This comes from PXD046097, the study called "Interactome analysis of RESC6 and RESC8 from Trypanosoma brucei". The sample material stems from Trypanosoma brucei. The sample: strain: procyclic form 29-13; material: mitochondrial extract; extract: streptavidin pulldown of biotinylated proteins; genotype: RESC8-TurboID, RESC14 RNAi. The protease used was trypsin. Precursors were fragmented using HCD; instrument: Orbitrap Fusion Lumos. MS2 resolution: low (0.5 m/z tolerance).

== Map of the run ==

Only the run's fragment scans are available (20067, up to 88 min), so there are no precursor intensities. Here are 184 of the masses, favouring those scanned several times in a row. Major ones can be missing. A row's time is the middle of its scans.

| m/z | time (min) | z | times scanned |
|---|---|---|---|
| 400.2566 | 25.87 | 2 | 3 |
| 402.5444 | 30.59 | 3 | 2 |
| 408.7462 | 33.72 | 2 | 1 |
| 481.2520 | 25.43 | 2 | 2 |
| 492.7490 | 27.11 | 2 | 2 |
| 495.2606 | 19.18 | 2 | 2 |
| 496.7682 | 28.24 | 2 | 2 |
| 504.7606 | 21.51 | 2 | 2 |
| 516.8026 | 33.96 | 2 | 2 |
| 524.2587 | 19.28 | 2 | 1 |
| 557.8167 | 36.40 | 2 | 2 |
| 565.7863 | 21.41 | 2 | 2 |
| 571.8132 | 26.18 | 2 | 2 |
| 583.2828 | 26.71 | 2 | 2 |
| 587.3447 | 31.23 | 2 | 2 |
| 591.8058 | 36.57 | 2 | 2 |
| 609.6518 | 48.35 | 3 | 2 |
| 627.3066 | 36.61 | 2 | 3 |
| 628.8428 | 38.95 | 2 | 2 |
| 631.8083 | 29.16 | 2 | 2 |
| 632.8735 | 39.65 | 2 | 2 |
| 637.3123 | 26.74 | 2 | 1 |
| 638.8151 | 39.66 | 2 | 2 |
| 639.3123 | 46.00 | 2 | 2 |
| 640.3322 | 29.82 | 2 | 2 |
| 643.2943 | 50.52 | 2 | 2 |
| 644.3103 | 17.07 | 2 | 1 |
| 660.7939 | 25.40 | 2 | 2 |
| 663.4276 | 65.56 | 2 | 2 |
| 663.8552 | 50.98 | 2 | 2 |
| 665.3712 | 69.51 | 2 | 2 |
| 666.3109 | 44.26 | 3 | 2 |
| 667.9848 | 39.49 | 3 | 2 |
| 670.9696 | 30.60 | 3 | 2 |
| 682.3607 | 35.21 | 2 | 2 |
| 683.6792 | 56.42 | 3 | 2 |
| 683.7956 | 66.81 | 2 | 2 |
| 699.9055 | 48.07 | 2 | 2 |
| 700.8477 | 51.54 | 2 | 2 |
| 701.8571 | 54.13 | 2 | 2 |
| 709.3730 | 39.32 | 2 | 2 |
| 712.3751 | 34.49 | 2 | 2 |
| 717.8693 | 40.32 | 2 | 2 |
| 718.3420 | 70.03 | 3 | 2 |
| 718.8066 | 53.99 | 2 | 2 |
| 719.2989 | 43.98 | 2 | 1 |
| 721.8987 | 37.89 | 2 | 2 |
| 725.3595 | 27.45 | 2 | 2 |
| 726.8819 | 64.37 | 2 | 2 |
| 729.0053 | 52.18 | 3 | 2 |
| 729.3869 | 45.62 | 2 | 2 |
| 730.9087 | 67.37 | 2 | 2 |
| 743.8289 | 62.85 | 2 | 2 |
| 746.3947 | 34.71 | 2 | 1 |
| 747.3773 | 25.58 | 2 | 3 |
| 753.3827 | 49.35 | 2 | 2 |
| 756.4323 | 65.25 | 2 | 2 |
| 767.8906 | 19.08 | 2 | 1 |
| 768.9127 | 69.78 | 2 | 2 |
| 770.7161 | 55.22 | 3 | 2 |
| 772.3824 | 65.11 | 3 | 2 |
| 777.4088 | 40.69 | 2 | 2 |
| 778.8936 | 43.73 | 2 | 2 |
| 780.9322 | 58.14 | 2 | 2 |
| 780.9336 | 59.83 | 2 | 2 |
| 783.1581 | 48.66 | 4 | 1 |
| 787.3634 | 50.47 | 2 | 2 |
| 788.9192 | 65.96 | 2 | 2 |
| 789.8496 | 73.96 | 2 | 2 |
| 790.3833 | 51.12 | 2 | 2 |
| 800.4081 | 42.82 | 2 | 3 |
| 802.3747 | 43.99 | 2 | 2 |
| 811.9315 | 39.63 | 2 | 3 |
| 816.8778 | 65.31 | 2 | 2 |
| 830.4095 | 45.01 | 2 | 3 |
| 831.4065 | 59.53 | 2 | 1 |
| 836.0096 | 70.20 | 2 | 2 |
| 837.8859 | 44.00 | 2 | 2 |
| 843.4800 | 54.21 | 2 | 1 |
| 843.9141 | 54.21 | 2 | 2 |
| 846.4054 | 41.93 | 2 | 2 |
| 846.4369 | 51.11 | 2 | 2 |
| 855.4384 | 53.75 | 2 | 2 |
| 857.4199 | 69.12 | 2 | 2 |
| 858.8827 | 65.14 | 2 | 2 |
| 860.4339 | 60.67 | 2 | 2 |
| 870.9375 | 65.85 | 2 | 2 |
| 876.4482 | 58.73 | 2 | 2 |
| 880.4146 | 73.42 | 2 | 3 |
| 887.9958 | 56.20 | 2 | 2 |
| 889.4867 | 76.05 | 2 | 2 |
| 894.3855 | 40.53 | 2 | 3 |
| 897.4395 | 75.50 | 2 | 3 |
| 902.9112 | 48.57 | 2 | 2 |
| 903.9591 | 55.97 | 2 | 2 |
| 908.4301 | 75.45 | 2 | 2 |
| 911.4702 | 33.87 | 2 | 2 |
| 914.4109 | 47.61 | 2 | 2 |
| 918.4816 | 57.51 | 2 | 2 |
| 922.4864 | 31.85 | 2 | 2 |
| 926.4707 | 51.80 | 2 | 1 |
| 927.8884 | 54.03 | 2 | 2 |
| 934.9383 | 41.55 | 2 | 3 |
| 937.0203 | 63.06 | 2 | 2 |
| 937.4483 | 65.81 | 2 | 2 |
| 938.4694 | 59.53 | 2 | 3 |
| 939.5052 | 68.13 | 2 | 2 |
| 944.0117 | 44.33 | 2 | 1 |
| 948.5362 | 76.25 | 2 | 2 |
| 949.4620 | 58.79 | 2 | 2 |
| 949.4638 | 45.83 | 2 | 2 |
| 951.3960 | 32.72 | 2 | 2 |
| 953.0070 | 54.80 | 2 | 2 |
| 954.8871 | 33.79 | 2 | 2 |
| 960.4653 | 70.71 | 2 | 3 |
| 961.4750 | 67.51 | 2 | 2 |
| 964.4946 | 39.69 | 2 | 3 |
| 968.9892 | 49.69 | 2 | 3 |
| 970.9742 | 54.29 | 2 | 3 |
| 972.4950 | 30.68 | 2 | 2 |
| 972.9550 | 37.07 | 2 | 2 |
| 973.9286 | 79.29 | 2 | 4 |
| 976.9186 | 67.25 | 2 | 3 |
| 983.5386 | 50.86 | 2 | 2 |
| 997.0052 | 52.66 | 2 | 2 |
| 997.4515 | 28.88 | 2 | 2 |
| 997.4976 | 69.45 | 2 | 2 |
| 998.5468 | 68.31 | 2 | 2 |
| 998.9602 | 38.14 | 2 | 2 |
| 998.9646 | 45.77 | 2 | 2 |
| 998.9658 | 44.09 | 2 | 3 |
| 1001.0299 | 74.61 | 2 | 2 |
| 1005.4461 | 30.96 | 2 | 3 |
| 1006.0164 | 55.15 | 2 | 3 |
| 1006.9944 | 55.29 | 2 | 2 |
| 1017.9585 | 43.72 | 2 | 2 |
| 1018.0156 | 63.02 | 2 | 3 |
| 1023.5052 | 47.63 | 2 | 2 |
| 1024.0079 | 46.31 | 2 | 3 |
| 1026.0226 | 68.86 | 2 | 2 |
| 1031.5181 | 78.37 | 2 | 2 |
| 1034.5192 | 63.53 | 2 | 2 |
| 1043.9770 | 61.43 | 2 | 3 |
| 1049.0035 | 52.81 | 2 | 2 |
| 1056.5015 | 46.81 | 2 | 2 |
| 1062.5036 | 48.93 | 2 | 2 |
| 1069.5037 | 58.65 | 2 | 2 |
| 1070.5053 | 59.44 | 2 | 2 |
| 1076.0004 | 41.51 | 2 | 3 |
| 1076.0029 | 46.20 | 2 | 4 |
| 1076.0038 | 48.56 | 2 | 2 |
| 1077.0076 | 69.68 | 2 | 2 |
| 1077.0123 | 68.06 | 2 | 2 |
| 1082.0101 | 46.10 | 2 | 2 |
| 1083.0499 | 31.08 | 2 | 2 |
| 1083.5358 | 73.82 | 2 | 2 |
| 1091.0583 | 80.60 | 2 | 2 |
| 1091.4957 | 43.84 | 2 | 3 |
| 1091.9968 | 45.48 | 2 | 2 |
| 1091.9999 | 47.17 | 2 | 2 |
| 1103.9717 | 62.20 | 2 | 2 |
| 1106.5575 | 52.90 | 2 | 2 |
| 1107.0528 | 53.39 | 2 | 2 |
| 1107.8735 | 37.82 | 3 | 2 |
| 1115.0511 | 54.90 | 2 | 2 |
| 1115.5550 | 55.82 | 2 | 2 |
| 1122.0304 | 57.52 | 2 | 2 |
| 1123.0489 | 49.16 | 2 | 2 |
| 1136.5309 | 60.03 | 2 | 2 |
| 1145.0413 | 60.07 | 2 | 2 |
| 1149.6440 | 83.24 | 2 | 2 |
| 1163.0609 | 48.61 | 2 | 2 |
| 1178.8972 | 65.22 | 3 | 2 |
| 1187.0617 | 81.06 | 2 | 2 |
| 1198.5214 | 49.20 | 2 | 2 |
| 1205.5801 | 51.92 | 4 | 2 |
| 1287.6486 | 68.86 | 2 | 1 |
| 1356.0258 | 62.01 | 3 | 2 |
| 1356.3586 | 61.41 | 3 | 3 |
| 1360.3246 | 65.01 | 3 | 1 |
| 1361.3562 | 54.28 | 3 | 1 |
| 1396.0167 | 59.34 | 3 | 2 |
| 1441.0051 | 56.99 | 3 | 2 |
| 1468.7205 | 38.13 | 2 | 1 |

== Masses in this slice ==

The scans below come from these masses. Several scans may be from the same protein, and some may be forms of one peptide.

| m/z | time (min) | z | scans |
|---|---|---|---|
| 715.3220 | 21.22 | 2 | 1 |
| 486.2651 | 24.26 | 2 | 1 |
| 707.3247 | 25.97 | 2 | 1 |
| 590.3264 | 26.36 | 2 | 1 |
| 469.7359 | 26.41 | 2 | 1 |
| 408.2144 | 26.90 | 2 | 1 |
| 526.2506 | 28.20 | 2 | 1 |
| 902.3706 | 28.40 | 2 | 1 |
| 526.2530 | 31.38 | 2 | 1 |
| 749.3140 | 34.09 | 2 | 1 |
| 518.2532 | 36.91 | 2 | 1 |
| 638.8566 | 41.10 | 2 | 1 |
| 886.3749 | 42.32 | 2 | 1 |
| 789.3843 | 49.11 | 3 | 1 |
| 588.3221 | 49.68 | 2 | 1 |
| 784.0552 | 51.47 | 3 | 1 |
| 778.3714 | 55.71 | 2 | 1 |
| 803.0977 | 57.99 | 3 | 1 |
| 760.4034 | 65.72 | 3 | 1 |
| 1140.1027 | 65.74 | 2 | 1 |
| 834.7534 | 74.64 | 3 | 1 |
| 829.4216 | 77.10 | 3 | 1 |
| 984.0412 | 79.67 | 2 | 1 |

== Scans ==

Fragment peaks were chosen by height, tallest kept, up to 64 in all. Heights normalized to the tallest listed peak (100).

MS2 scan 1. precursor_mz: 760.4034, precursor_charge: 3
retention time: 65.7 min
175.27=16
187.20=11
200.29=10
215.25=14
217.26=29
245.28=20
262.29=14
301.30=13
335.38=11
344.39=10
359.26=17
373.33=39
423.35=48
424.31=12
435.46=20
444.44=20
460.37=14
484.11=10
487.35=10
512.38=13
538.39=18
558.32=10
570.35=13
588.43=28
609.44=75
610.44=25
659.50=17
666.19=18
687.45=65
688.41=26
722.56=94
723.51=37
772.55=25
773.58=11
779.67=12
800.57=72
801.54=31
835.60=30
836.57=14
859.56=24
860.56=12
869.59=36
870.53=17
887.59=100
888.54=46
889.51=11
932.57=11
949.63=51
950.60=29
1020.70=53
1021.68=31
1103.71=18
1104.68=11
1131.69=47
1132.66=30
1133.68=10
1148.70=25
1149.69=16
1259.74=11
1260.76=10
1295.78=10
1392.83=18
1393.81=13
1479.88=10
Peptide call: RSDQTVISPFQANLIADTFR 99%
Fragment matches: 175.27: y1, 423.35: y3, 538.39: y4, 609.44: y5, 722.56: y6, 835.60: y7, 949.63: y8, 1020.70: y9, 1148.70: y10, 1295.78: y11, 1392.83: y12, 1479.88: y13, 359.26: b3, 487.35: b4, 588.43: b5, 687.45: b6, 344.39: b6++, 800.57: b7, 887.59: b8, 444.44: b8++, 1131.69: b10, 1259.74: b11, 666.19: b12++, 779.67: b14++, 932.57: y8-NH3, 570.35: b5-H2O, 869.59: b8-H2O, 659.50: a6, 772.55: a7, 859.56: a8, 424.31: y3 iso1, 610.44: y5 iso1, 688.41: b6 iso1, 723.51: y6 iso1, 801.54: b7 iso1, 836.57: y7 iso1, 888.54: b8 iso1, 950.60: y8 iso1, 1021.68: y9 iso1, 1132.66: b10 iso1, 1149.69: y10 iso1, 1260.76: b11 iso1, 1393.81: y12 iso1

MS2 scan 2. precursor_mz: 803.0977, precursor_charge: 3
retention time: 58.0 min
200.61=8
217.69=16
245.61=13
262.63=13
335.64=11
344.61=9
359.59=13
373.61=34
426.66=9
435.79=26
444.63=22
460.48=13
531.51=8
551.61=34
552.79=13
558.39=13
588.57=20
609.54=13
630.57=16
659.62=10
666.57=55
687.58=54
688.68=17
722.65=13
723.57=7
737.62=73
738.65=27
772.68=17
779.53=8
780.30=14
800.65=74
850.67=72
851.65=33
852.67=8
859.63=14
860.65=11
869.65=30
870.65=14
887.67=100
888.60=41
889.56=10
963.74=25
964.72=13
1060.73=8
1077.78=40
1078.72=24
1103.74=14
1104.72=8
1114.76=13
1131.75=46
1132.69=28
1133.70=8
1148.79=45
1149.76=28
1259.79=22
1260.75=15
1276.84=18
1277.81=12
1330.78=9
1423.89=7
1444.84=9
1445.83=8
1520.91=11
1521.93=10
Relative to scan 1, the neutral mass is about 128.08 Da heavier. Recurring here: scan 1's b6, b6++, b7, b8, b8++, b10, b11 and b14++. Shifted by that mass: scan 1's y3 to 551.61 (y4 here), y4 to 666.57 (y5 here), y5 to 737.62 (y6 here), y6 to 850.67 (y7 here), y7 to 963.74 (y8 here).
Peptide call: RSDQTVISPFQANLIADTFRK 99%
Fragment matches: 551.61: y4, 666.57: y5, 737.62: y6, 850.67: y7, 963.74: y8, 1077.78: y9, 1148.79: y10, 1276.84: y11, 1423.89: y12, 1520.91: y13, 588.57: b5, 687.58: b6, 344.61: b6++, 800.65: b7, 887.67: b8, 444.63: b8++, 1131.75: b10, 1259.79: b11, 1330.78: b12, 1444.84: b13, 779.53: b14++, 1060.73: y9-NH3, 869.65: b8-H2O, 1114.76: b10-NH3, 859.63: a8, 552.79: y4 iso1, 688.68: b6 iso1, 738.65: y6 iso1, 851.65: y7 iso1, 888.60: b8 iso1, 964.72: y8 iso1, 1078.72: y9 iso1, 1132.69: b10 iso1, 1149.76: y10 iso1, 1260.75: b11 iso1, 1277.81: y11 iso1, 1445.83: b13 iso1, 1521.93: y13 iso1

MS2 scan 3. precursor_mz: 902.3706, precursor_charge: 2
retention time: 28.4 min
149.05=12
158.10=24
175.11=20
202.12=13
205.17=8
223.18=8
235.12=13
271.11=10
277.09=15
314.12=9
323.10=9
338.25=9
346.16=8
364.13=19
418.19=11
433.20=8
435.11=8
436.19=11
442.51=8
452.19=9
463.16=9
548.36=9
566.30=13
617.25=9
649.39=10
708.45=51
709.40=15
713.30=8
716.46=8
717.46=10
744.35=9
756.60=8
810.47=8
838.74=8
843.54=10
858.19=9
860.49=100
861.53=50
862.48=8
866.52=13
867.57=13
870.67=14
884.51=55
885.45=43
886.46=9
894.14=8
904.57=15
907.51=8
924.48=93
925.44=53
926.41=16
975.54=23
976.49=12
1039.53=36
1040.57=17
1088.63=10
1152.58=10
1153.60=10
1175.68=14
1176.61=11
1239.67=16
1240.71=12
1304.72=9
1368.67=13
Peptide call: NSSM[Oxidation]ESLDPNM[Oxidation]NNYR 99%
Fragment matches: 175.11: y1, 338.25: y2, 452.19: y3, 566.30: y4, 713.30: y5, 924.48: y7, 1039.53: y8, 1152.58: y9, 1239.67: y10, 1368.67: y11, 202.12: b2, 436.19: b4, 158.10: y1-NH3, 548.36: y4-H2O, 810.47: y6-NH3, 907.51: y7-NH3, 271.11: b3-H2O, 418.19: b4-H2O, 894.14: parent-NH3++, 925.44: y7 iso1, 1040.57: y8 iso1, 1240.71: y10 iso1

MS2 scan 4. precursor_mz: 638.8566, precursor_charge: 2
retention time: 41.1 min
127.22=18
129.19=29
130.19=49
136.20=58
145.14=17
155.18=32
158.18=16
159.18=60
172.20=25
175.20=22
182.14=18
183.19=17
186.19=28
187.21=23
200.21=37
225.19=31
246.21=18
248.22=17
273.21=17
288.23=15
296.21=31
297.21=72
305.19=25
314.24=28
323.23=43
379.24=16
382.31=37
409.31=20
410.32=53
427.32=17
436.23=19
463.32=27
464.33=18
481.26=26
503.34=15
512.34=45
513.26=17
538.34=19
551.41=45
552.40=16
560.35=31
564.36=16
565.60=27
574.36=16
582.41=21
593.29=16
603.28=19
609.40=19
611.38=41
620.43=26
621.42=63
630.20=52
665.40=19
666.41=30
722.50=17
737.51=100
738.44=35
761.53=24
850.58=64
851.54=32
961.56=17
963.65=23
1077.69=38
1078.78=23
Relative to scan 2, this peptide measures about 1130.57 Da lighter. Shared peaks include scan 2's y4, y5, y6, y7, y8 and y9. Shifted by that mass: that scan's b12 to 200.21 (b2 here), b13 to 314.24 (b3 here).
Peptide call: QANLIADTFRK 99%
Fragment matches: 551.41: y4, 666.41: y5, 737.51: y6, 850.58: y7, 963.65: y8, 1077.69: y9, 200.21: b2, 314.24: b3, 427.32: b4, 611.38: b6, 129.19: y1-H2O, 130.19: y1-NH3, 182.14: b2-H2O, 296.21: b3-H2O, 297.21: b3-NH3, 409.31: b4-H2O, 410.32: b4-NH3, 172.20: a2, 630.20: parent-H2O++, 552.40: y4 iso1, 738.44: y6 iso1, 851.54: y7 iso1, 1078.78: y9 iso1

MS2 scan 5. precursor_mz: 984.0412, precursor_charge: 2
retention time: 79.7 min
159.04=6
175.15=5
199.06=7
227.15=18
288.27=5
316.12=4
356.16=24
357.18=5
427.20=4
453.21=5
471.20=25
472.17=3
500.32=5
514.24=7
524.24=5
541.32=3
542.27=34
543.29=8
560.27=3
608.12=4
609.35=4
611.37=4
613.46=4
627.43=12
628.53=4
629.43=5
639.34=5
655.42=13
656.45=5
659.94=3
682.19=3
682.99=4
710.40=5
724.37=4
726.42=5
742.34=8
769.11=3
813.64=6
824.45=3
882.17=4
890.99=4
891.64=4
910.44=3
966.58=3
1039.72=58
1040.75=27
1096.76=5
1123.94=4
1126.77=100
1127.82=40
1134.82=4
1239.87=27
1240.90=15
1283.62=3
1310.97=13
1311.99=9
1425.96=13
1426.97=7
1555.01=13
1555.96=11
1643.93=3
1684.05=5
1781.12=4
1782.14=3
Peptide call: SVPEEDAISPESLILVLR 99%
Fragment matches: 175.15: y1, 288.27: y2, 500.32: y4, 613.46: y5, 813.64: y7, 1039.72: y9, 1126.77: y10, 1239.87: y11, 1310.97: y12, 1425.96: y13, 1555.01: y14, 1684.05: y15, 1781.12: y16, 890.99: y16++, 542.27: b5, 882.17: y16-H2O++, 524.24: b5-H2O, 639.34: b6-H2O, 710.40: b7-H2O, 824.45: b8-NH3, 910.44: b9-H2O, 514.24: a5, 629.43: a6, 543.29: b5 iso1, 1040.75: y9 iso1, 1127.82: y10 iso1, 1240.90: y11 iso1, 1311.99: y12 iso1, 1426.97: y13 iso1, 1555.96: y14 iso1, 1782.14: y16 iso1

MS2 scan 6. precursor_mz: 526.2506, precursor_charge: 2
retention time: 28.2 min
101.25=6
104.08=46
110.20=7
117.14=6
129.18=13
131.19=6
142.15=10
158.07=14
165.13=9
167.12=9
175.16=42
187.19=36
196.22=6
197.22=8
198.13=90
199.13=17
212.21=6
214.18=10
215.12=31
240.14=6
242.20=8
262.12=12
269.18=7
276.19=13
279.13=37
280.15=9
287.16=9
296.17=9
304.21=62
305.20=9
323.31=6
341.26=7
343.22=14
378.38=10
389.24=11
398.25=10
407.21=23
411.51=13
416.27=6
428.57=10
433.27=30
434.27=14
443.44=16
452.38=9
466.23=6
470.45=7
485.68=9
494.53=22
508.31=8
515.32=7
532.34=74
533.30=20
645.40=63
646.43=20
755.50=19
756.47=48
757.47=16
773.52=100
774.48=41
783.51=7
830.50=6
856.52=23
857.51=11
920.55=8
Peptide call: MM[Oxidation]QIVEER 70% / M[Oxidation]MQIVEER 30%
The peaks do not settle the modification site.
Fragment matches, assuming the first: 175.16: y1, 304.21: y2, 433.27: y3, 532.34: y4, 645.40: y5, 323.31: y5++, 773.52: y6, 920.55: y7, 279.13: b2, 407.21: b3, 158.07: y1-NH3, 287.16: y2-NH3, 416.27: y3-NH3, 515.32: y4-NH3, 755.50: y6-H2O, 756.47: y6-NH3, 378.38: y6-H2O++, 262.12: b2-NH3, 389.24: b3-H2O, 533.30: y4 iso1, 646.43: y5 iso1, 757.47: y6-NH3 iso1, 774.48: y6 iso1

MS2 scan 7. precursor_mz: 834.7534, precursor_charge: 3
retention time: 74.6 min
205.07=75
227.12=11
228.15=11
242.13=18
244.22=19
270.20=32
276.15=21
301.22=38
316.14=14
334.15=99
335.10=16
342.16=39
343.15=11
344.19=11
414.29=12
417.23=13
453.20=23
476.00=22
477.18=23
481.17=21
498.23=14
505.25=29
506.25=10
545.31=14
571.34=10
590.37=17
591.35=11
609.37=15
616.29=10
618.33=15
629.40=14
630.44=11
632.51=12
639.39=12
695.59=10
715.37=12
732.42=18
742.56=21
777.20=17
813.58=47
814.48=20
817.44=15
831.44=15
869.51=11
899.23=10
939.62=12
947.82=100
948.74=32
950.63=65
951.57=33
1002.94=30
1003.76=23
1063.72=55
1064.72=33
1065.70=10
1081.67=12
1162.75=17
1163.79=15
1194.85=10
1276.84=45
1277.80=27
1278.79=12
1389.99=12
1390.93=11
Peptide call: M[Oxidation]GEFQPEDYINVLHALNTLGPK 99%
Fragment matches: 244.22: y2, 301.22: y3, 414.29: y4, 629.40: y6, 742.56: y7, 813.58: y8, 950.63: y9, 1063.72: y10, 1162.75: y11, 1276.84: y12, 1389.99: y13, 695.59: y13++, 899.23: y16++, 947.82: y17++, 205.07: b2, 334.15: b3, 481.17: b4, 609.37: b5, 316.14: b3-H2O, 817.44: b7-H2O, 476.00: y9++ or b8++, 777.20: y14++ or b13++, 814.48: y8 iso1, 951.57: y9 iso1, 1064.72: y10 iso1, 1163.79: y11 iso1, 1277.80: y12 iso1, 1390.93: y13 iso1

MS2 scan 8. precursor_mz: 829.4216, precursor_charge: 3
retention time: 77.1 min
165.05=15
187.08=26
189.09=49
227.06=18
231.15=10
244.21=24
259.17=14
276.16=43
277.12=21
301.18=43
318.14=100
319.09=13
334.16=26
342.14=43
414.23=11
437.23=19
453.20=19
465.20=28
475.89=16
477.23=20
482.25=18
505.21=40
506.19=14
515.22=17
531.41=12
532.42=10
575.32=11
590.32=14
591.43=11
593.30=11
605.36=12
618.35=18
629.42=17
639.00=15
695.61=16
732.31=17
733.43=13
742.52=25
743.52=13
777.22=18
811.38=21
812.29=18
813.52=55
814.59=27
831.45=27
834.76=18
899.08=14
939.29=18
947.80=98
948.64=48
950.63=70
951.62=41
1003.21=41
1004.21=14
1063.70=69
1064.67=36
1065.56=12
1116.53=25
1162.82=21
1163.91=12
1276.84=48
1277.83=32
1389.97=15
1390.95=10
Against scan 7, this peptide measures about 16.00 Da lighter. The peaks in common include that scan's y9, y10, y11, y12, y13, y13++, y16++ and y17++. Shifted by that mass: scan 7's b2 to 189.09, b3 to 318.14, b4 to 465.20, b5 to 593.30.
Peptide call: MGEFQPEDYINVLHALNTLGPK 99%
Fragment matches: 244.21: y2, 301.18: y3, 414.23: y4, 515.22: y5, 629.42: y6, 742.52: y7, 813.52: y8, 950.63: y9, 475.89: y9++, 1063.70: y10, 1162.82: y11, 1276.84: y12, 639.00: y12++, 1389.97: y13, 695.61: y13++, 777.22: y14++, 834.76: y15++, 899.08: y16++, 947.80: y17++, 189.09: b2, 318.14: b3, 465.20: b4, 593.30: b5, 575.32: b5-H2O, 437.23: a4, 743.52: y7 iso1, 814.59: y8 iso1, 951.62: y9 iso1, 1064.67: y10 iso1, 1163.91: y11 iso1, 1277.83: y12 iso1, 1390.95: y13 iso1

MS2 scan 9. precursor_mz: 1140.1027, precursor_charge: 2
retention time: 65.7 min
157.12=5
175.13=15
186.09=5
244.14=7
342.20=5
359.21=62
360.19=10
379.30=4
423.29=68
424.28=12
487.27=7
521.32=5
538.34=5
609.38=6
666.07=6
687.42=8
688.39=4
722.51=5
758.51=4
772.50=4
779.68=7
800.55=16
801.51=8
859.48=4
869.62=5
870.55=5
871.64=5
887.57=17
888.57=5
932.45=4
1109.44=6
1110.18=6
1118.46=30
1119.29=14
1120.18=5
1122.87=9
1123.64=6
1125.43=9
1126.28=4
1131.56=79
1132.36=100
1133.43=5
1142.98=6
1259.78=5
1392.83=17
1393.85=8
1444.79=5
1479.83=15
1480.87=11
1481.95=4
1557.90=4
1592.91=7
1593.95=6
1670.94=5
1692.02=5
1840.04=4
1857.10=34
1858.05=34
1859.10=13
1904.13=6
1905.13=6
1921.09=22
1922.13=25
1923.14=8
The same neutral mass as scan 1, at another charge and at about the same time. Shared peaks include scan 1's b12++, y1, y3, y4, y5, y6, y12 and y13.
Peptide call: RSDQTVISPFQANLIADTFR 99%
Fragment matches: 175.13: y1, 423.29: y3, 538.34: y4, 609.38: y5, 722.51: y6, 1392.83: y12, 1479.83: y13, 1592.91: y14, 1692.02: y15, 1921.09: y17, 244.14: b2, 359.21: b3, 487.27: b4, 687.42: b6, 800.55: b7, 887.57: b8, 1259.78: b11, 666.07: b12++, 1444.79: b13, 1557.90: b14, 1670.94: b15, 1857.10: b17, 157.12: y1-H2O, 521.32: y4-NH3, 932.45: y8-NH3, 1904.13: y17-NH3, 342.20: b3-NH3, 869.62: b8-H2O, 1840.04: b17-NH3, 772.50: a7, 859.48: a8, 360.19: b3 iso1, 424.28: y3 iso1, 688.39: b6 iso1, 801.51: b7 iso1, 888.57: b8 iso1, 1393.85: y12 iso1, 1480.87: y13 iso1, 1593.95: y14 iso1, 1858.05: b17 iso1, 1905.13: y17-NH3 iso1, 1922.13: y17 iso1

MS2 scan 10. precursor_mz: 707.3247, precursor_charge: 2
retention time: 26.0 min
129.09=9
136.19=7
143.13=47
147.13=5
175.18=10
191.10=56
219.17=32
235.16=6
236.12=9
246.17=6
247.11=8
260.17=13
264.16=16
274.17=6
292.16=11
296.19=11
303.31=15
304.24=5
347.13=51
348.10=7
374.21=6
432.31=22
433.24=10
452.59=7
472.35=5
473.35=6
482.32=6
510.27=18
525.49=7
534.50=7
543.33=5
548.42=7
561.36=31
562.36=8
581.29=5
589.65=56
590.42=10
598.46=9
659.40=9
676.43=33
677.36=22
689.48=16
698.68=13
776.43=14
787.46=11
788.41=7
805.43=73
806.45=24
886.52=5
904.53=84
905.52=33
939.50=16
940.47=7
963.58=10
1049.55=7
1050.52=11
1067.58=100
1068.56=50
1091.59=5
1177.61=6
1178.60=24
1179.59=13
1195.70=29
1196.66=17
Peptide call: SMQYVEDEERK 99%
Fragment matches: 147.13: y1, 303.31: y2, 432.31: y3, 561.36: y4, 676.43: y5, 805.43: y6, 904.53: y7, 1067.58: y8, 534.50: y8++, 1195.70: y9, 598.46: y9++, 219.17: b2, 347.13: b3, 510.27: b4, 129.09: y1-H2O, 543.33: y4-H2O, 659.40: y5-NH3, 787.46: y6-H2O, 886.52: y7-H2O, 1049.55: y8-H2O, 1050.52: y8-NH3, 525.49: y8-H2O++, 1177.61: y9-H2O, 1178.60: y9-NH3, 191.10: a2, 482.32: a4, 581.29: a5, 698.68: parent-H2O++, 136.19: imm. Y, 562.36: y4 iso1, 806.45: y6 iso1, 905.52: y7 iso1, 1068.56: y8 iso1, 1179.59: y9-NH3 iso1, 1196.66: y9 iso1

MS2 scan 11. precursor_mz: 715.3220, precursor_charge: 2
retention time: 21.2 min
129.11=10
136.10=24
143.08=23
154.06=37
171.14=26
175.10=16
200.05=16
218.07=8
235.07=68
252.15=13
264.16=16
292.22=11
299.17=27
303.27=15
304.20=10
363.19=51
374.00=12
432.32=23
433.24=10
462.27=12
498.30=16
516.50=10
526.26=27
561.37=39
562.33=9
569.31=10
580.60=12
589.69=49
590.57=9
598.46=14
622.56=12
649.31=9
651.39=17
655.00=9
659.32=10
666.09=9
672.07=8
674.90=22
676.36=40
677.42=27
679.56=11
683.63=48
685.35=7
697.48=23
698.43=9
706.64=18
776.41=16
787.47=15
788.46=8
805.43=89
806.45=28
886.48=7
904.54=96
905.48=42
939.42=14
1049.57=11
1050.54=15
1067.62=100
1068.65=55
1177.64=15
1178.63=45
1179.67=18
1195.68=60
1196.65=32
Against scan 10, the neutral mass is about 15.99 Da heavier. Shared peaks include that scan's y3, y4, y5, y6, y7, y8, y9 and y9++. Shifted by that mass: that scan's b2 to 235.07, b3 to 363.19, b4 to 526.26.
Peptide call: SM[Oxidation]QYVEDEERK 99%
Fragment matches: 303.27: y2, 432.32: y3, 561.37: y4, 676.36: y5, 805.43: y6, 904.54: y7, 1067.62: y8, 1195.68: y9, 598.46: y9++, 672.07: y10++, 235.07: b2, 363.19: b3, 526.26: b4, 129.11: y1-H2O, 659.32: y5-NH3, 886.48: y7-H2O, 1049.57: y8-H2O, 1050.54: y8-NH3, 1177.64: y9-H2O, 1178.63: y9-NH3, 498.30: a4, 706.64: parent-H2O++, 136.10: imm. Y, 562.33: y4 iso1, 806.45: y6 iso1, 905.48: y7 iso1, 1068.65: y8 iso1, 1179.67: y9-NH3 iso1, 1196.65: y9 iso1

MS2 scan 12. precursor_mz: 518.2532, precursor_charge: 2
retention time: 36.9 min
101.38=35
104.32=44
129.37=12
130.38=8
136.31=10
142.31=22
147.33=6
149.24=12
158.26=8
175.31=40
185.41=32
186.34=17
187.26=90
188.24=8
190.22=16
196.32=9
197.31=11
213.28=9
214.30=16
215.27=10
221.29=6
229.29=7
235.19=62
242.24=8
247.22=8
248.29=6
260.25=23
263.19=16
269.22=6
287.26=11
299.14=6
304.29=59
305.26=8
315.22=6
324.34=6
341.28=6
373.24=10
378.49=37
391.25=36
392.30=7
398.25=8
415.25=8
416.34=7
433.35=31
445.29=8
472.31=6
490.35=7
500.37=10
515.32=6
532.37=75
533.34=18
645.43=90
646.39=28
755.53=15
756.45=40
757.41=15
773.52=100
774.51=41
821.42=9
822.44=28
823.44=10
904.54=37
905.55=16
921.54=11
Peptide call: MMQIVEER 99%
Fragment matches: 175.31: y1, 304.29: y2, 433.35: y3, 532.37: y4, 645.43: y5, 773.52: y6, 904.54: y7, 263.19: b2, 391.25: b3, 158.26: y1-NH3, 287.26: y2-NH3, 415.25: y3-H2O, 515.32: y4-NH3, 755.53: y6-H2O, 373.24: b3-H2O, 235.19: a2, 392.30: b3 iso1, 533.34: y4 iso1, 646.39: y5 iso1, 774.51: y6 iso1, 905.55: y7 iso1

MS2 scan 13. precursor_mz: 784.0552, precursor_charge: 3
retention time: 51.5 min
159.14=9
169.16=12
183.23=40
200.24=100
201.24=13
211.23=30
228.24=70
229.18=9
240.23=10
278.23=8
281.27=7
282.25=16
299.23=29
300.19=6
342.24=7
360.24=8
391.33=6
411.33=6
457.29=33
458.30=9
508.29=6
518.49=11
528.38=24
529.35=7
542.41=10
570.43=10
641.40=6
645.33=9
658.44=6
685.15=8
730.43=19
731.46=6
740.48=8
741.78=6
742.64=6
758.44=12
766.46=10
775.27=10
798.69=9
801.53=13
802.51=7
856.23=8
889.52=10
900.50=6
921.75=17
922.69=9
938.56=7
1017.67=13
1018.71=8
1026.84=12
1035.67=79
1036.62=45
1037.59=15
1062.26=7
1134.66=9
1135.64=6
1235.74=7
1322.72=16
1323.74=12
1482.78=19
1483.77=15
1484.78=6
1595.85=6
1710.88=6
Peptide call: NIAPIMDIC[Carbamidomethyl]STVPHASDHLMK 99%
Fragment matches: 278.23: y2, 391.33: y3, 528.38: y4, 730.43: y6, 801.53: y7, 938.56: y8, 1035.67: y9, 518.49: y9++, 1134.66: y10, 1235.74: y11, 1322.72: y12, 1482.78: y13, 741.78: y13++, 1595.85: y14, 798.69: y14++, 1710.88: y15, 856.23: y15++, 921.75: y16++, 1026.84: y18++, 1062.26: y19++, 228.24: b2, 299.23: b3, 658.44: b12++, 775.27: b14++, 211.23: b2-NH3, 281.27: b3-H2O, 282.25: b3-NH3, 766.46: b14-H2O++, 200.24: a2, 1017.67: y18-H2O++ or y9-H2O, 529.35: y4 iso1, 731.46: y6 iso1, 802.51: y7 iso1, 1036.62: y9 iso1, 1135.64: y10 iso1, 1323.74: y12 iso1, 1483.77: y13 iso1

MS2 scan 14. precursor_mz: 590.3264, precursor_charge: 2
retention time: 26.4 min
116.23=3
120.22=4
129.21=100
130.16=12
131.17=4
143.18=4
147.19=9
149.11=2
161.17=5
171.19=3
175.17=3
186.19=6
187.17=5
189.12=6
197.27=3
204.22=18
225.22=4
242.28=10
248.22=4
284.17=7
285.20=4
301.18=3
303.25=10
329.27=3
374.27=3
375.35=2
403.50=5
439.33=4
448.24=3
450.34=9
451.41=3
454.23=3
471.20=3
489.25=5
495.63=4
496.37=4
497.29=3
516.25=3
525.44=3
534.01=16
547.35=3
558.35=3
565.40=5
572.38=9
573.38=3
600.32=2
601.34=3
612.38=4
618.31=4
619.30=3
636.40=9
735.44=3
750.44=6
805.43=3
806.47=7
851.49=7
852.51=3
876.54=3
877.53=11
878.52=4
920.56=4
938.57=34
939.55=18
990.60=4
Peptide call: LKSTNADFVGK 99%
Fragment matches: 147.19: y1, 204.22: y2, 303.25: y3, 450.34: y4, 565.40: y5, 636.40: y6, 750.44: y7, 851.49: y8, 938.57: y9, 534.01: y10++, 242.28: b2, 329.27: b3, 877.53: b8, 129.21: y1-H2O, 186.19: y2-H2O, 547.35: y5-H2O, 618.31: y6-H2O, 920.56: y9-H2O, 225.22: b2-NH3, 120.22: imm. F, 451.41: y4 iso1, 852.51: y8 iso1, 878.52: b8 iso1, 939.55: y9 iso1

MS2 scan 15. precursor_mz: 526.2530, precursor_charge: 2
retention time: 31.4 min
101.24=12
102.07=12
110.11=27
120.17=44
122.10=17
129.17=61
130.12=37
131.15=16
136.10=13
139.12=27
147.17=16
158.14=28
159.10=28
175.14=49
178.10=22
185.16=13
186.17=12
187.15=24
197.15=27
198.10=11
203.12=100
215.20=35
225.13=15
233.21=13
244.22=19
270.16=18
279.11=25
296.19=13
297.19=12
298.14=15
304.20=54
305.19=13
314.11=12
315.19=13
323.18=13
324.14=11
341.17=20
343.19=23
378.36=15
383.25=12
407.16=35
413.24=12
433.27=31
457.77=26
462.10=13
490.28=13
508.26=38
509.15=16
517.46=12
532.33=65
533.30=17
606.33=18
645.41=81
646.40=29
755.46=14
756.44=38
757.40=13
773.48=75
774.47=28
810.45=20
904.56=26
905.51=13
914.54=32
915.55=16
Compared with scan 12, the neutral mass is about 16.00 Da heavier. The peaks in common include that scan's y1, y2, y3, y4, y5, y6 and y7. Shifted by that mass: that scan's b2 to 279.11, b3 to 407.16.
Peptide call: M[Oxidation]MQIVEER 95%
Fragment matches: 175.14: y1, 304.20: y2, 433.27: y3, 532.33: y4, 645.41: y5, 323.18: y5++, 773.48: y6, 904.56: y7, 279.11: b2, 407.16: b3, 158.14: y1-NH3, 755.46: y6-H2O, 120.17: a1, 517.46: parent-H2O++, 533.30: y4 iso1, 646.40: y5 iso1, 774.47: y6 iso1, 905.51: y7 iso1

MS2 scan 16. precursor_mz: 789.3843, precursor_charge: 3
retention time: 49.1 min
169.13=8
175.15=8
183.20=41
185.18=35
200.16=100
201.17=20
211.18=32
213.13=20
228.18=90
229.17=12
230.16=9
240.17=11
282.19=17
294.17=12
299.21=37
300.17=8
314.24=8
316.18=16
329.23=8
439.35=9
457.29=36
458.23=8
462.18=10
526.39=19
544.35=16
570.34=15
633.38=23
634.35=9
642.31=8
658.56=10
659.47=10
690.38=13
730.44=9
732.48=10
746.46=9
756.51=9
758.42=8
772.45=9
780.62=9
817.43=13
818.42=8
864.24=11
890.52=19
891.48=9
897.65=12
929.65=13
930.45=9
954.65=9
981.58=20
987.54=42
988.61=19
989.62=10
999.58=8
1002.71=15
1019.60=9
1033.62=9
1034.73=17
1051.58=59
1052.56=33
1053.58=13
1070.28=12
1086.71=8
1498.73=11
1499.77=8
Relative to scan 13, the neutral mass is about 15.99 Da heavier. Shared peaks include scan 13's b2, b3 and b12++. Shifted by that mass: that scan's y2 to 294.17, y4 to 544.35, y6 to 746.46, y7 to 817.43, y9 to 1051.58.
Peptide call: NIAPIMDIC[Carbamidomethyl]STVPHASDHLM[Oxidation]K 99%
Fragment matches: 294.17: y2, 544.35: y4, 659.47: y5, 746.46: y6, 817.43: y7, 1051.58: y9, 1498.73: y13, 864.24: y15++, 929.65: y16++, 1034.73: y18++, 1070.28: y19++, 228.18: b2, 299.21: b3, 658.56: b12++, 642.31: y5-NH3, 1033.62: y9-H2O, 211.18: b2-NH3, 282.19: b3-NH3, 200.16: a2, 526.39: y9++ or y4-H2O, 818.42: y7 iso1, 1052.56: y9 iso1, 1499.77: y13 iso1

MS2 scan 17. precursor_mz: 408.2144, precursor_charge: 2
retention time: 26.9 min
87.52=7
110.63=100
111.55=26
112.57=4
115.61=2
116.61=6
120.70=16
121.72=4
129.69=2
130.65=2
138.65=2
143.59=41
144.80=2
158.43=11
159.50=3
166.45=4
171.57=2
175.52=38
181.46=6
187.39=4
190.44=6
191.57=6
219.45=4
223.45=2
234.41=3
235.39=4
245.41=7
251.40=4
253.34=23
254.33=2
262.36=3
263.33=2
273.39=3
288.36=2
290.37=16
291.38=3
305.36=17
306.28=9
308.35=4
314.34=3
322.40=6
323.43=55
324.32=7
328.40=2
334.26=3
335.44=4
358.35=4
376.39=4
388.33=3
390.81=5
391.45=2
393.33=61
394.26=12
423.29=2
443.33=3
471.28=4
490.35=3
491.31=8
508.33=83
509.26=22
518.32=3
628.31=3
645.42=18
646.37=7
Peptide call: GLHDAFR 98%
Fragment matches: 322.40: y2, 393.33: y3, 508.33: y4, 645.42: y5, 323.43: y5++, 308.35: b3, 423.29: b4, 490.35: y4-H2O, 491.31: y4-NH3, 290.37: b3-H2O, 394.26: y3 iso1, 509.26: y4 iso1, 646.37: y5 iso1

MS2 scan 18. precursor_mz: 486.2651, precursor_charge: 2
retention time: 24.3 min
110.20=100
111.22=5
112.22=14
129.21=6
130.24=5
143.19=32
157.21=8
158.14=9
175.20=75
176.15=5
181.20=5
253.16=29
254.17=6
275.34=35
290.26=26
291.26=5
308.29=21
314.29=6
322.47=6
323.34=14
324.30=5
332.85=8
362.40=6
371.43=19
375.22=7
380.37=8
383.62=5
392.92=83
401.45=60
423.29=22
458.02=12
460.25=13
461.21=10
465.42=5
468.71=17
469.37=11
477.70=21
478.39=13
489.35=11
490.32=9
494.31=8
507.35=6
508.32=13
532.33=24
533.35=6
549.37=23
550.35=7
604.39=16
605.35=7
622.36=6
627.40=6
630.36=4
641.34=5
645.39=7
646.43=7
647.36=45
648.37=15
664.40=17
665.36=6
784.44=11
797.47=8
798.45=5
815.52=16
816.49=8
Relative to scan 17, the neutral mass is about 156.10 Da heavier. Recurring here: that scan's b3 and b4. Shifted by that mass, divided by the ion's charge: scan 17's y2 to 478.39 (y3 here), y3 to 549.37 (y4 here), y4 to 664.40 (y5 here), y5++ to 401.45 (y6++ here).
Peptide call: GLHDAFRR 99%
Fragment matches: 175.20: y1, 478.39: y3, 549.37: y4, 275.34: y4++, 664.40: y5, 332.85: y5++, 401.45: y6++, 458.02: y7++, 308.29: b3, 423.29: b4, 494.31: b5, 641.34: b6, 797.47: b7, 157.21: y1-H2O, 158.14: y1-NH3, 314.29: y2-NH3, 532.33: y4-NH3, 647.36: y5-NH3, 784.44: y6-NH3, 290.26: b3-H2O, 143.19: a2, 110.20: imm. H, 533.35: y4-NH3 iso1, 550.35: y4 iso1, 648.37: y5-NH3 iso1, 665.36: y5 iso1, 798.45: b7 iso1

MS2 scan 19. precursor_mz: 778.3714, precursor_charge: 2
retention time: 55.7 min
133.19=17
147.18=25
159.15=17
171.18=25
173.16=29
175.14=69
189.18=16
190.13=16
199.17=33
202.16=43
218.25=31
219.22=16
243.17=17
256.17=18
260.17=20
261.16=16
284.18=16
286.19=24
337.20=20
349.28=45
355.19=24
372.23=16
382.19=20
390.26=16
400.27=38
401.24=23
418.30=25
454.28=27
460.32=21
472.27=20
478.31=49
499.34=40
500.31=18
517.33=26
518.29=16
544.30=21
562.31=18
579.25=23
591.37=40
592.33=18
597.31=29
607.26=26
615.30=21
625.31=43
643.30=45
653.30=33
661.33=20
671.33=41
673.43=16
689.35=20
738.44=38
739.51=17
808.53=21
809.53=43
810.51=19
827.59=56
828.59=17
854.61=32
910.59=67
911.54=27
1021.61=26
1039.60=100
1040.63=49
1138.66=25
Peptide call: ESSNVETAFIEMAK 99%
Fragment matches: 147.18: y1, 218.25: y2, 349.28: y3, 478.31: y4, 591.37: y5, 738.44: y6, 809.53: y7, 910.59: y8, 1039.60: y9, 1138.66: y10, 418.30: b4, 517.33: b5, 460.32: y4-H2O, 1021.61: y9-H2O, 199.17: b2-H2O, 286.19: b3-H2O, 400.27: b4-H2O, 499.34: b5-H2O, 189.18: a2, 390.26: a4, 592.33: y5 iso1, 739.51: y6 iso1, 810.51: y7 iso1, 911.54: y8 iso1, 1040.63: y9 iso1

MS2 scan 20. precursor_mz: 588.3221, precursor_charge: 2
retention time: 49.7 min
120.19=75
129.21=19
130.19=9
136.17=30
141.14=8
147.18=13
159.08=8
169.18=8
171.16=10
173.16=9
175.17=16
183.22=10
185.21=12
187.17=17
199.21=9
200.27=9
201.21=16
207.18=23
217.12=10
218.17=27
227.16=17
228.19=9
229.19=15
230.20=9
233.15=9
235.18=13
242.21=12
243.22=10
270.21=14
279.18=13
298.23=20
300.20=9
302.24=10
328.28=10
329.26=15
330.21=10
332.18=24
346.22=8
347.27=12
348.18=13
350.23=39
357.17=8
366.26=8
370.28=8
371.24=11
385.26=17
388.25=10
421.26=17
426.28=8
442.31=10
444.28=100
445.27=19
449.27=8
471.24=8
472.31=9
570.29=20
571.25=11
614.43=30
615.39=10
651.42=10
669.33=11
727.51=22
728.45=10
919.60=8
Peptide call: FSDVIGIPEAK 99%
Fragment matches: 147.18: y1, 218.17: y2, 347.27: y3, 444.28: y4, 614.43: y6, 727.51: y7, 235.18: b2, 350.23: b3, 449.27: b4, 201.21: y2-NH3, 329.26: y3-H2O, 426.28: y4-H2O, 217.12: b2-H2O, 332.18: b3-H2O, 207.18: a2, 421.26: a4, 445.27: y4 iso1, 615.39: y6 iso1, 728.45: y7 iso1

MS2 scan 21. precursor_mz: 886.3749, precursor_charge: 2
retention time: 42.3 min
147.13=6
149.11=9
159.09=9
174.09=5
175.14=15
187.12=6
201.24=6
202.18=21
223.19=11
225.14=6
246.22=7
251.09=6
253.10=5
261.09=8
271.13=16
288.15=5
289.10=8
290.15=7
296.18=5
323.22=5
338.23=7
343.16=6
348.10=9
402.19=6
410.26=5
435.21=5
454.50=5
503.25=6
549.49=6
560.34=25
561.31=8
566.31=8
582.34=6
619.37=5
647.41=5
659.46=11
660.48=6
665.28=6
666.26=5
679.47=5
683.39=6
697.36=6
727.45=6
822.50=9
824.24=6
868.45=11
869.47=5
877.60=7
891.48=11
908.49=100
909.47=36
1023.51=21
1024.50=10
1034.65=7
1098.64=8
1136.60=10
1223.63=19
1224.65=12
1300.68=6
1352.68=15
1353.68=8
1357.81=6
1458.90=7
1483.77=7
Compared with scan 3, this peptide measures about 31.99 Da lighter. The peaks in common include scan 3's b2, y1, y2 and y4.
Peptide call: NSSMESLDPNMNNYR 99%
Fragment matches: 175.14: y1, 338.23: y2, 566.31: y4, 697.36: y5, 908.49: y7, 1023.51: y8, 1136.60: y9, 1223.63: y10, 1352.68: y11, 1483.77: y12, 202.18: b2, 289.10: b3, 435.21: y3-NH3, 679.47: y5-H2O, 891.48: y7-NH3, 503.25: y8-H2O++, 271.13: b3-H2O, 402.19: b4-H2O, 619.37: b6-NH3, 174.09: a2, 261.09: a3, 877.60: parent-H2O++, 909.47: y7 iso1, 1024.50: y8 iso1, 1224.65: y10 iso1, 1353.68: y11 iso1

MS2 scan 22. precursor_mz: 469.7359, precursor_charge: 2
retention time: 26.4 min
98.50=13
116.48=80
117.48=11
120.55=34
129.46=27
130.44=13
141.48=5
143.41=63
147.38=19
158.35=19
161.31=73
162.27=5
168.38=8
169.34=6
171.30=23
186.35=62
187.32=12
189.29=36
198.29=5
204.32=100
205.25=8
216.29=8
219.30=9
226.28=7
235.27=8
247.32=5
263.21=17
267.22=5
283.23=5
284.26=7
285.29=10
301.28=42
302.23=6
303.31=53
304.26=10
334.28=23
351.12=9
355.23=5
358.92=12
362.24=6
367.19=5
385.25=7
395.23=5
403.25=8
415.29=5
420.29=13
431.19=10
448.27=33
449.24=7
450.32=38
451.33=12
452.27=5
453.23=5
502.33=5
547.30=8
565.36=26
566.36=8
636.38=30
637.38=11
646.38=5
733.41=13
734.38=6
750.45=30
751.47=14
Compared with scan 14, this peptide measures about 241.18 Da lighter. Recurring here: scan 14's y1, y2, y4, y5 and y7.
Peptide call: STNADFVGK 99%
Fragment matches: 147.38: y1, 204.32: y2, 450.32: y4, 565.36: y5, 283.23: y5++, 750.45: y7, 189.29: b2, 186.35: y2-H2O, 547.30: y5-H2O, 733.41: y7-NH3, 171.30: b2-H2O, 161.31: a2, 285.29: b3-H2O or y3-H2O, 303.31: y3 or b3, 636.38: y6 or b6, 451.33: y4 iso1, 566.36: y5 iso1, 734.38: y7-NH3 iso1, 751.47: y7 iso1

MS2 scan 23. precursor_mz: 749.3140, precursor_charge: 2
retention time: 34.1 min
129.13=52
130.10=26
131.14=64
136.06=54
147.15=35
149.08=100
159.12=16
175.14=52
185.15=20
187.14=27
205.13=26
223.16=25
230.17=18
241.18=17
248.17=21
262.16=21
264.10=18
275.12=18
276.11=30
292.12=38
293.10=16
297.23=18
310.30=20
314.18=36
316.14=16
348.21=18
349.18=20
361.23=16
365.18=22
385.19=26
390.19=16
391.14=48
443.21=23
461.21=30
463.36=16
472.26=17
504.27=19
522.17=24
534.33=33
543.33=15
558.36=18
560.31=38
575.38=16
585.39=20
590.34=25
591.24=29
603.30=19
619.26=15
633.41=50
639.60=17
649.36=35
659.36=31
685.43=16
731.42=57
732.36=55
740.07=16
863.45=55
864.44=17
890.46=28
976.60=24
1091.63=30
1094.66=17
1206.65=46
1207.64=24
Peptide call: no confident match

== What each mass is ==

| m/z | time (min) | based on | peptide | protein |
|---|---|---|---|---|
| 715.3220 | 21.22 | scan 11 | SM[Oxidation]QYVEDEERK | Paraflagellar rod component, putative (Q382I7) |
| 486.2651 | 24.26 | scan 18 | GLHDAFRR | RNA-editing substrate-binding complex 8 protein HEAT repeats domain-containing protein (Q389W4) |
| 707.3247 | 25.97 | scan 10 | SMQYVEDEERK | Paraflagellar rod component, putative (Q382I7) |
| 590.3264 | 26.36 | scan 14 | LKSTNADFVGK | RNA-editing substrate-binding complex 8 protein HEAT repeats domain-containing protein (Q389W4) |
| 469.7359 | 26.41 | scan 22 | STNADFVGK | RNA-editing substrate-binding complex 8 protein HEAT repeats domain-containing protein (Q389W4) |
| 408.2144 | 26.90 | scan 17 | GLHDAFR | RNA-editing substrate-binding complex 8 protein HEAT repeats domain-containing protein (Q389W4) |
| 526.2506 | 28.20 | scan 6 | MM[Oxidation]QIVEER (site uncertain) | RNA-editing substrate-binding complex 8 protein HEAT repeats domain-containing protein (Q389W4) |
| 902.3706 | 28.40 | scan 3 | NSSM[Oxidation]ESLDPNM[Oxidation]NNYR | Paraflagellar rod component, putative (Q382I7) |
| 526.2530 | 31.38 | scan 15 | M[Oxidation]MQIVEER | RNA-editing substrate-binding complex 8 protein HEAT repeats domain-containing protein (Q389W4) |
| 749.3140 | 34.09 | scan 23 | no label | - |
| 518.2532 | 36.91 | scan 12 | MMQIVEER | RNA-editing substrate-binding complex 8 protein HEAT repeats domain-containing protein (Q389W4) |
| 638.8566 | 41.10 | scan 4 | QANLIADTFRK | RNA-editing substrate-binding complex 8 protein HEAT repeats domain-containing protein (Q389W4) |
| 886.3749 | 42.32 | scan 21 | NSSMESLDPNMNNYR | Paraflagellar rod component, putative (Q382I7) |
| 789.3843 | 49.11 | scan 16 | NIAPIMDIC[Carbamidomethyl]STVPHASDHLM[Oxidation]K | RNA-editing substrate-binding complex 8 protein HEAT repeats domain-containing protein (Q389W4) |
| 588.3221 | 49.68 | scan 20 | FSDVIGIPEAK | Zinc metallopeptidase, putative (Q388P7) |
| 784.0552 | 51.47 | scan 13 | NIAPIMDIC[Carbamidomethyl]STVPHASDHLMK | RNA-editing substrate-binding complex 8 protein HEAT repeats domain-containing protein (Q389W4) |
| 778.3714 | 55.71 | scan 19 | ESSNVETAFIEMAK | Tb08.12O16.530 |
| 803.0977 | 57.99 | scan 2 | RSDQTVISPFQANLIADTFRK | RNA-editing substrate-binding complex 8 protein HEAT repeats domain-containing protein (Q389W4) |
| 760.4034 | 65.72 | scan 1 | RSDQTVISPFQANLIADTFR | RNA-editing substrate-binding complex 8 protein HEAT repeats domain-containing protein (Q389W4) |
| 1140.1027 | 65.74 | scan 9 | RSDQTVISPFQANLIADTFR | RNA-editing substrate-binding complex 8 protein HEAT repeats domain-containing protein (Q389W4) |
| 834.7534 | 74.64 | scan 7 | M[Oxidation]GEFQPEDYINVLHALNTLGPK | RNA-editing substrate-binding complex 8 protein HEAT repeats domain-containing protein (Q389W4) |
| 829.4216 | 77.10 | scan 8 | MGEFQPEDYINVLHALNTLGPK | RNA-editing substrate-binding complex 8 protein HEAT repeats domain-containing protein (Q389W4) |
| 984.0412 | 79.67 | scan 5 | SVPEEDAISPESLILVLR | RNA-editing substrate-binding complex 8 protein HEAT repeats domain-containing protein (Q389W4) |

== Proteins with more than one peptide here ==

- Scans 1, 2, 4, 5, 6, 7, 8, 9, 12, 13, 14, 15, 16, 17, 18 and 22: 11 peptides of RNA-editing substrate-binding complex 8 protein HEAT repeats domain-containing protein (Tb10.6k15.0150, Q389W4). These scans cover residues 67-94, 105-122, 164-174, 212-241 and 338-358 of its 545 residues.
- Scans 3, 10, 11 and 21: 2 peptides of Paraflagellar rod component, putative (Tb11.01.5100, Q382I7). These scans cover residues 463-477 and 548-558 of its 592 residues.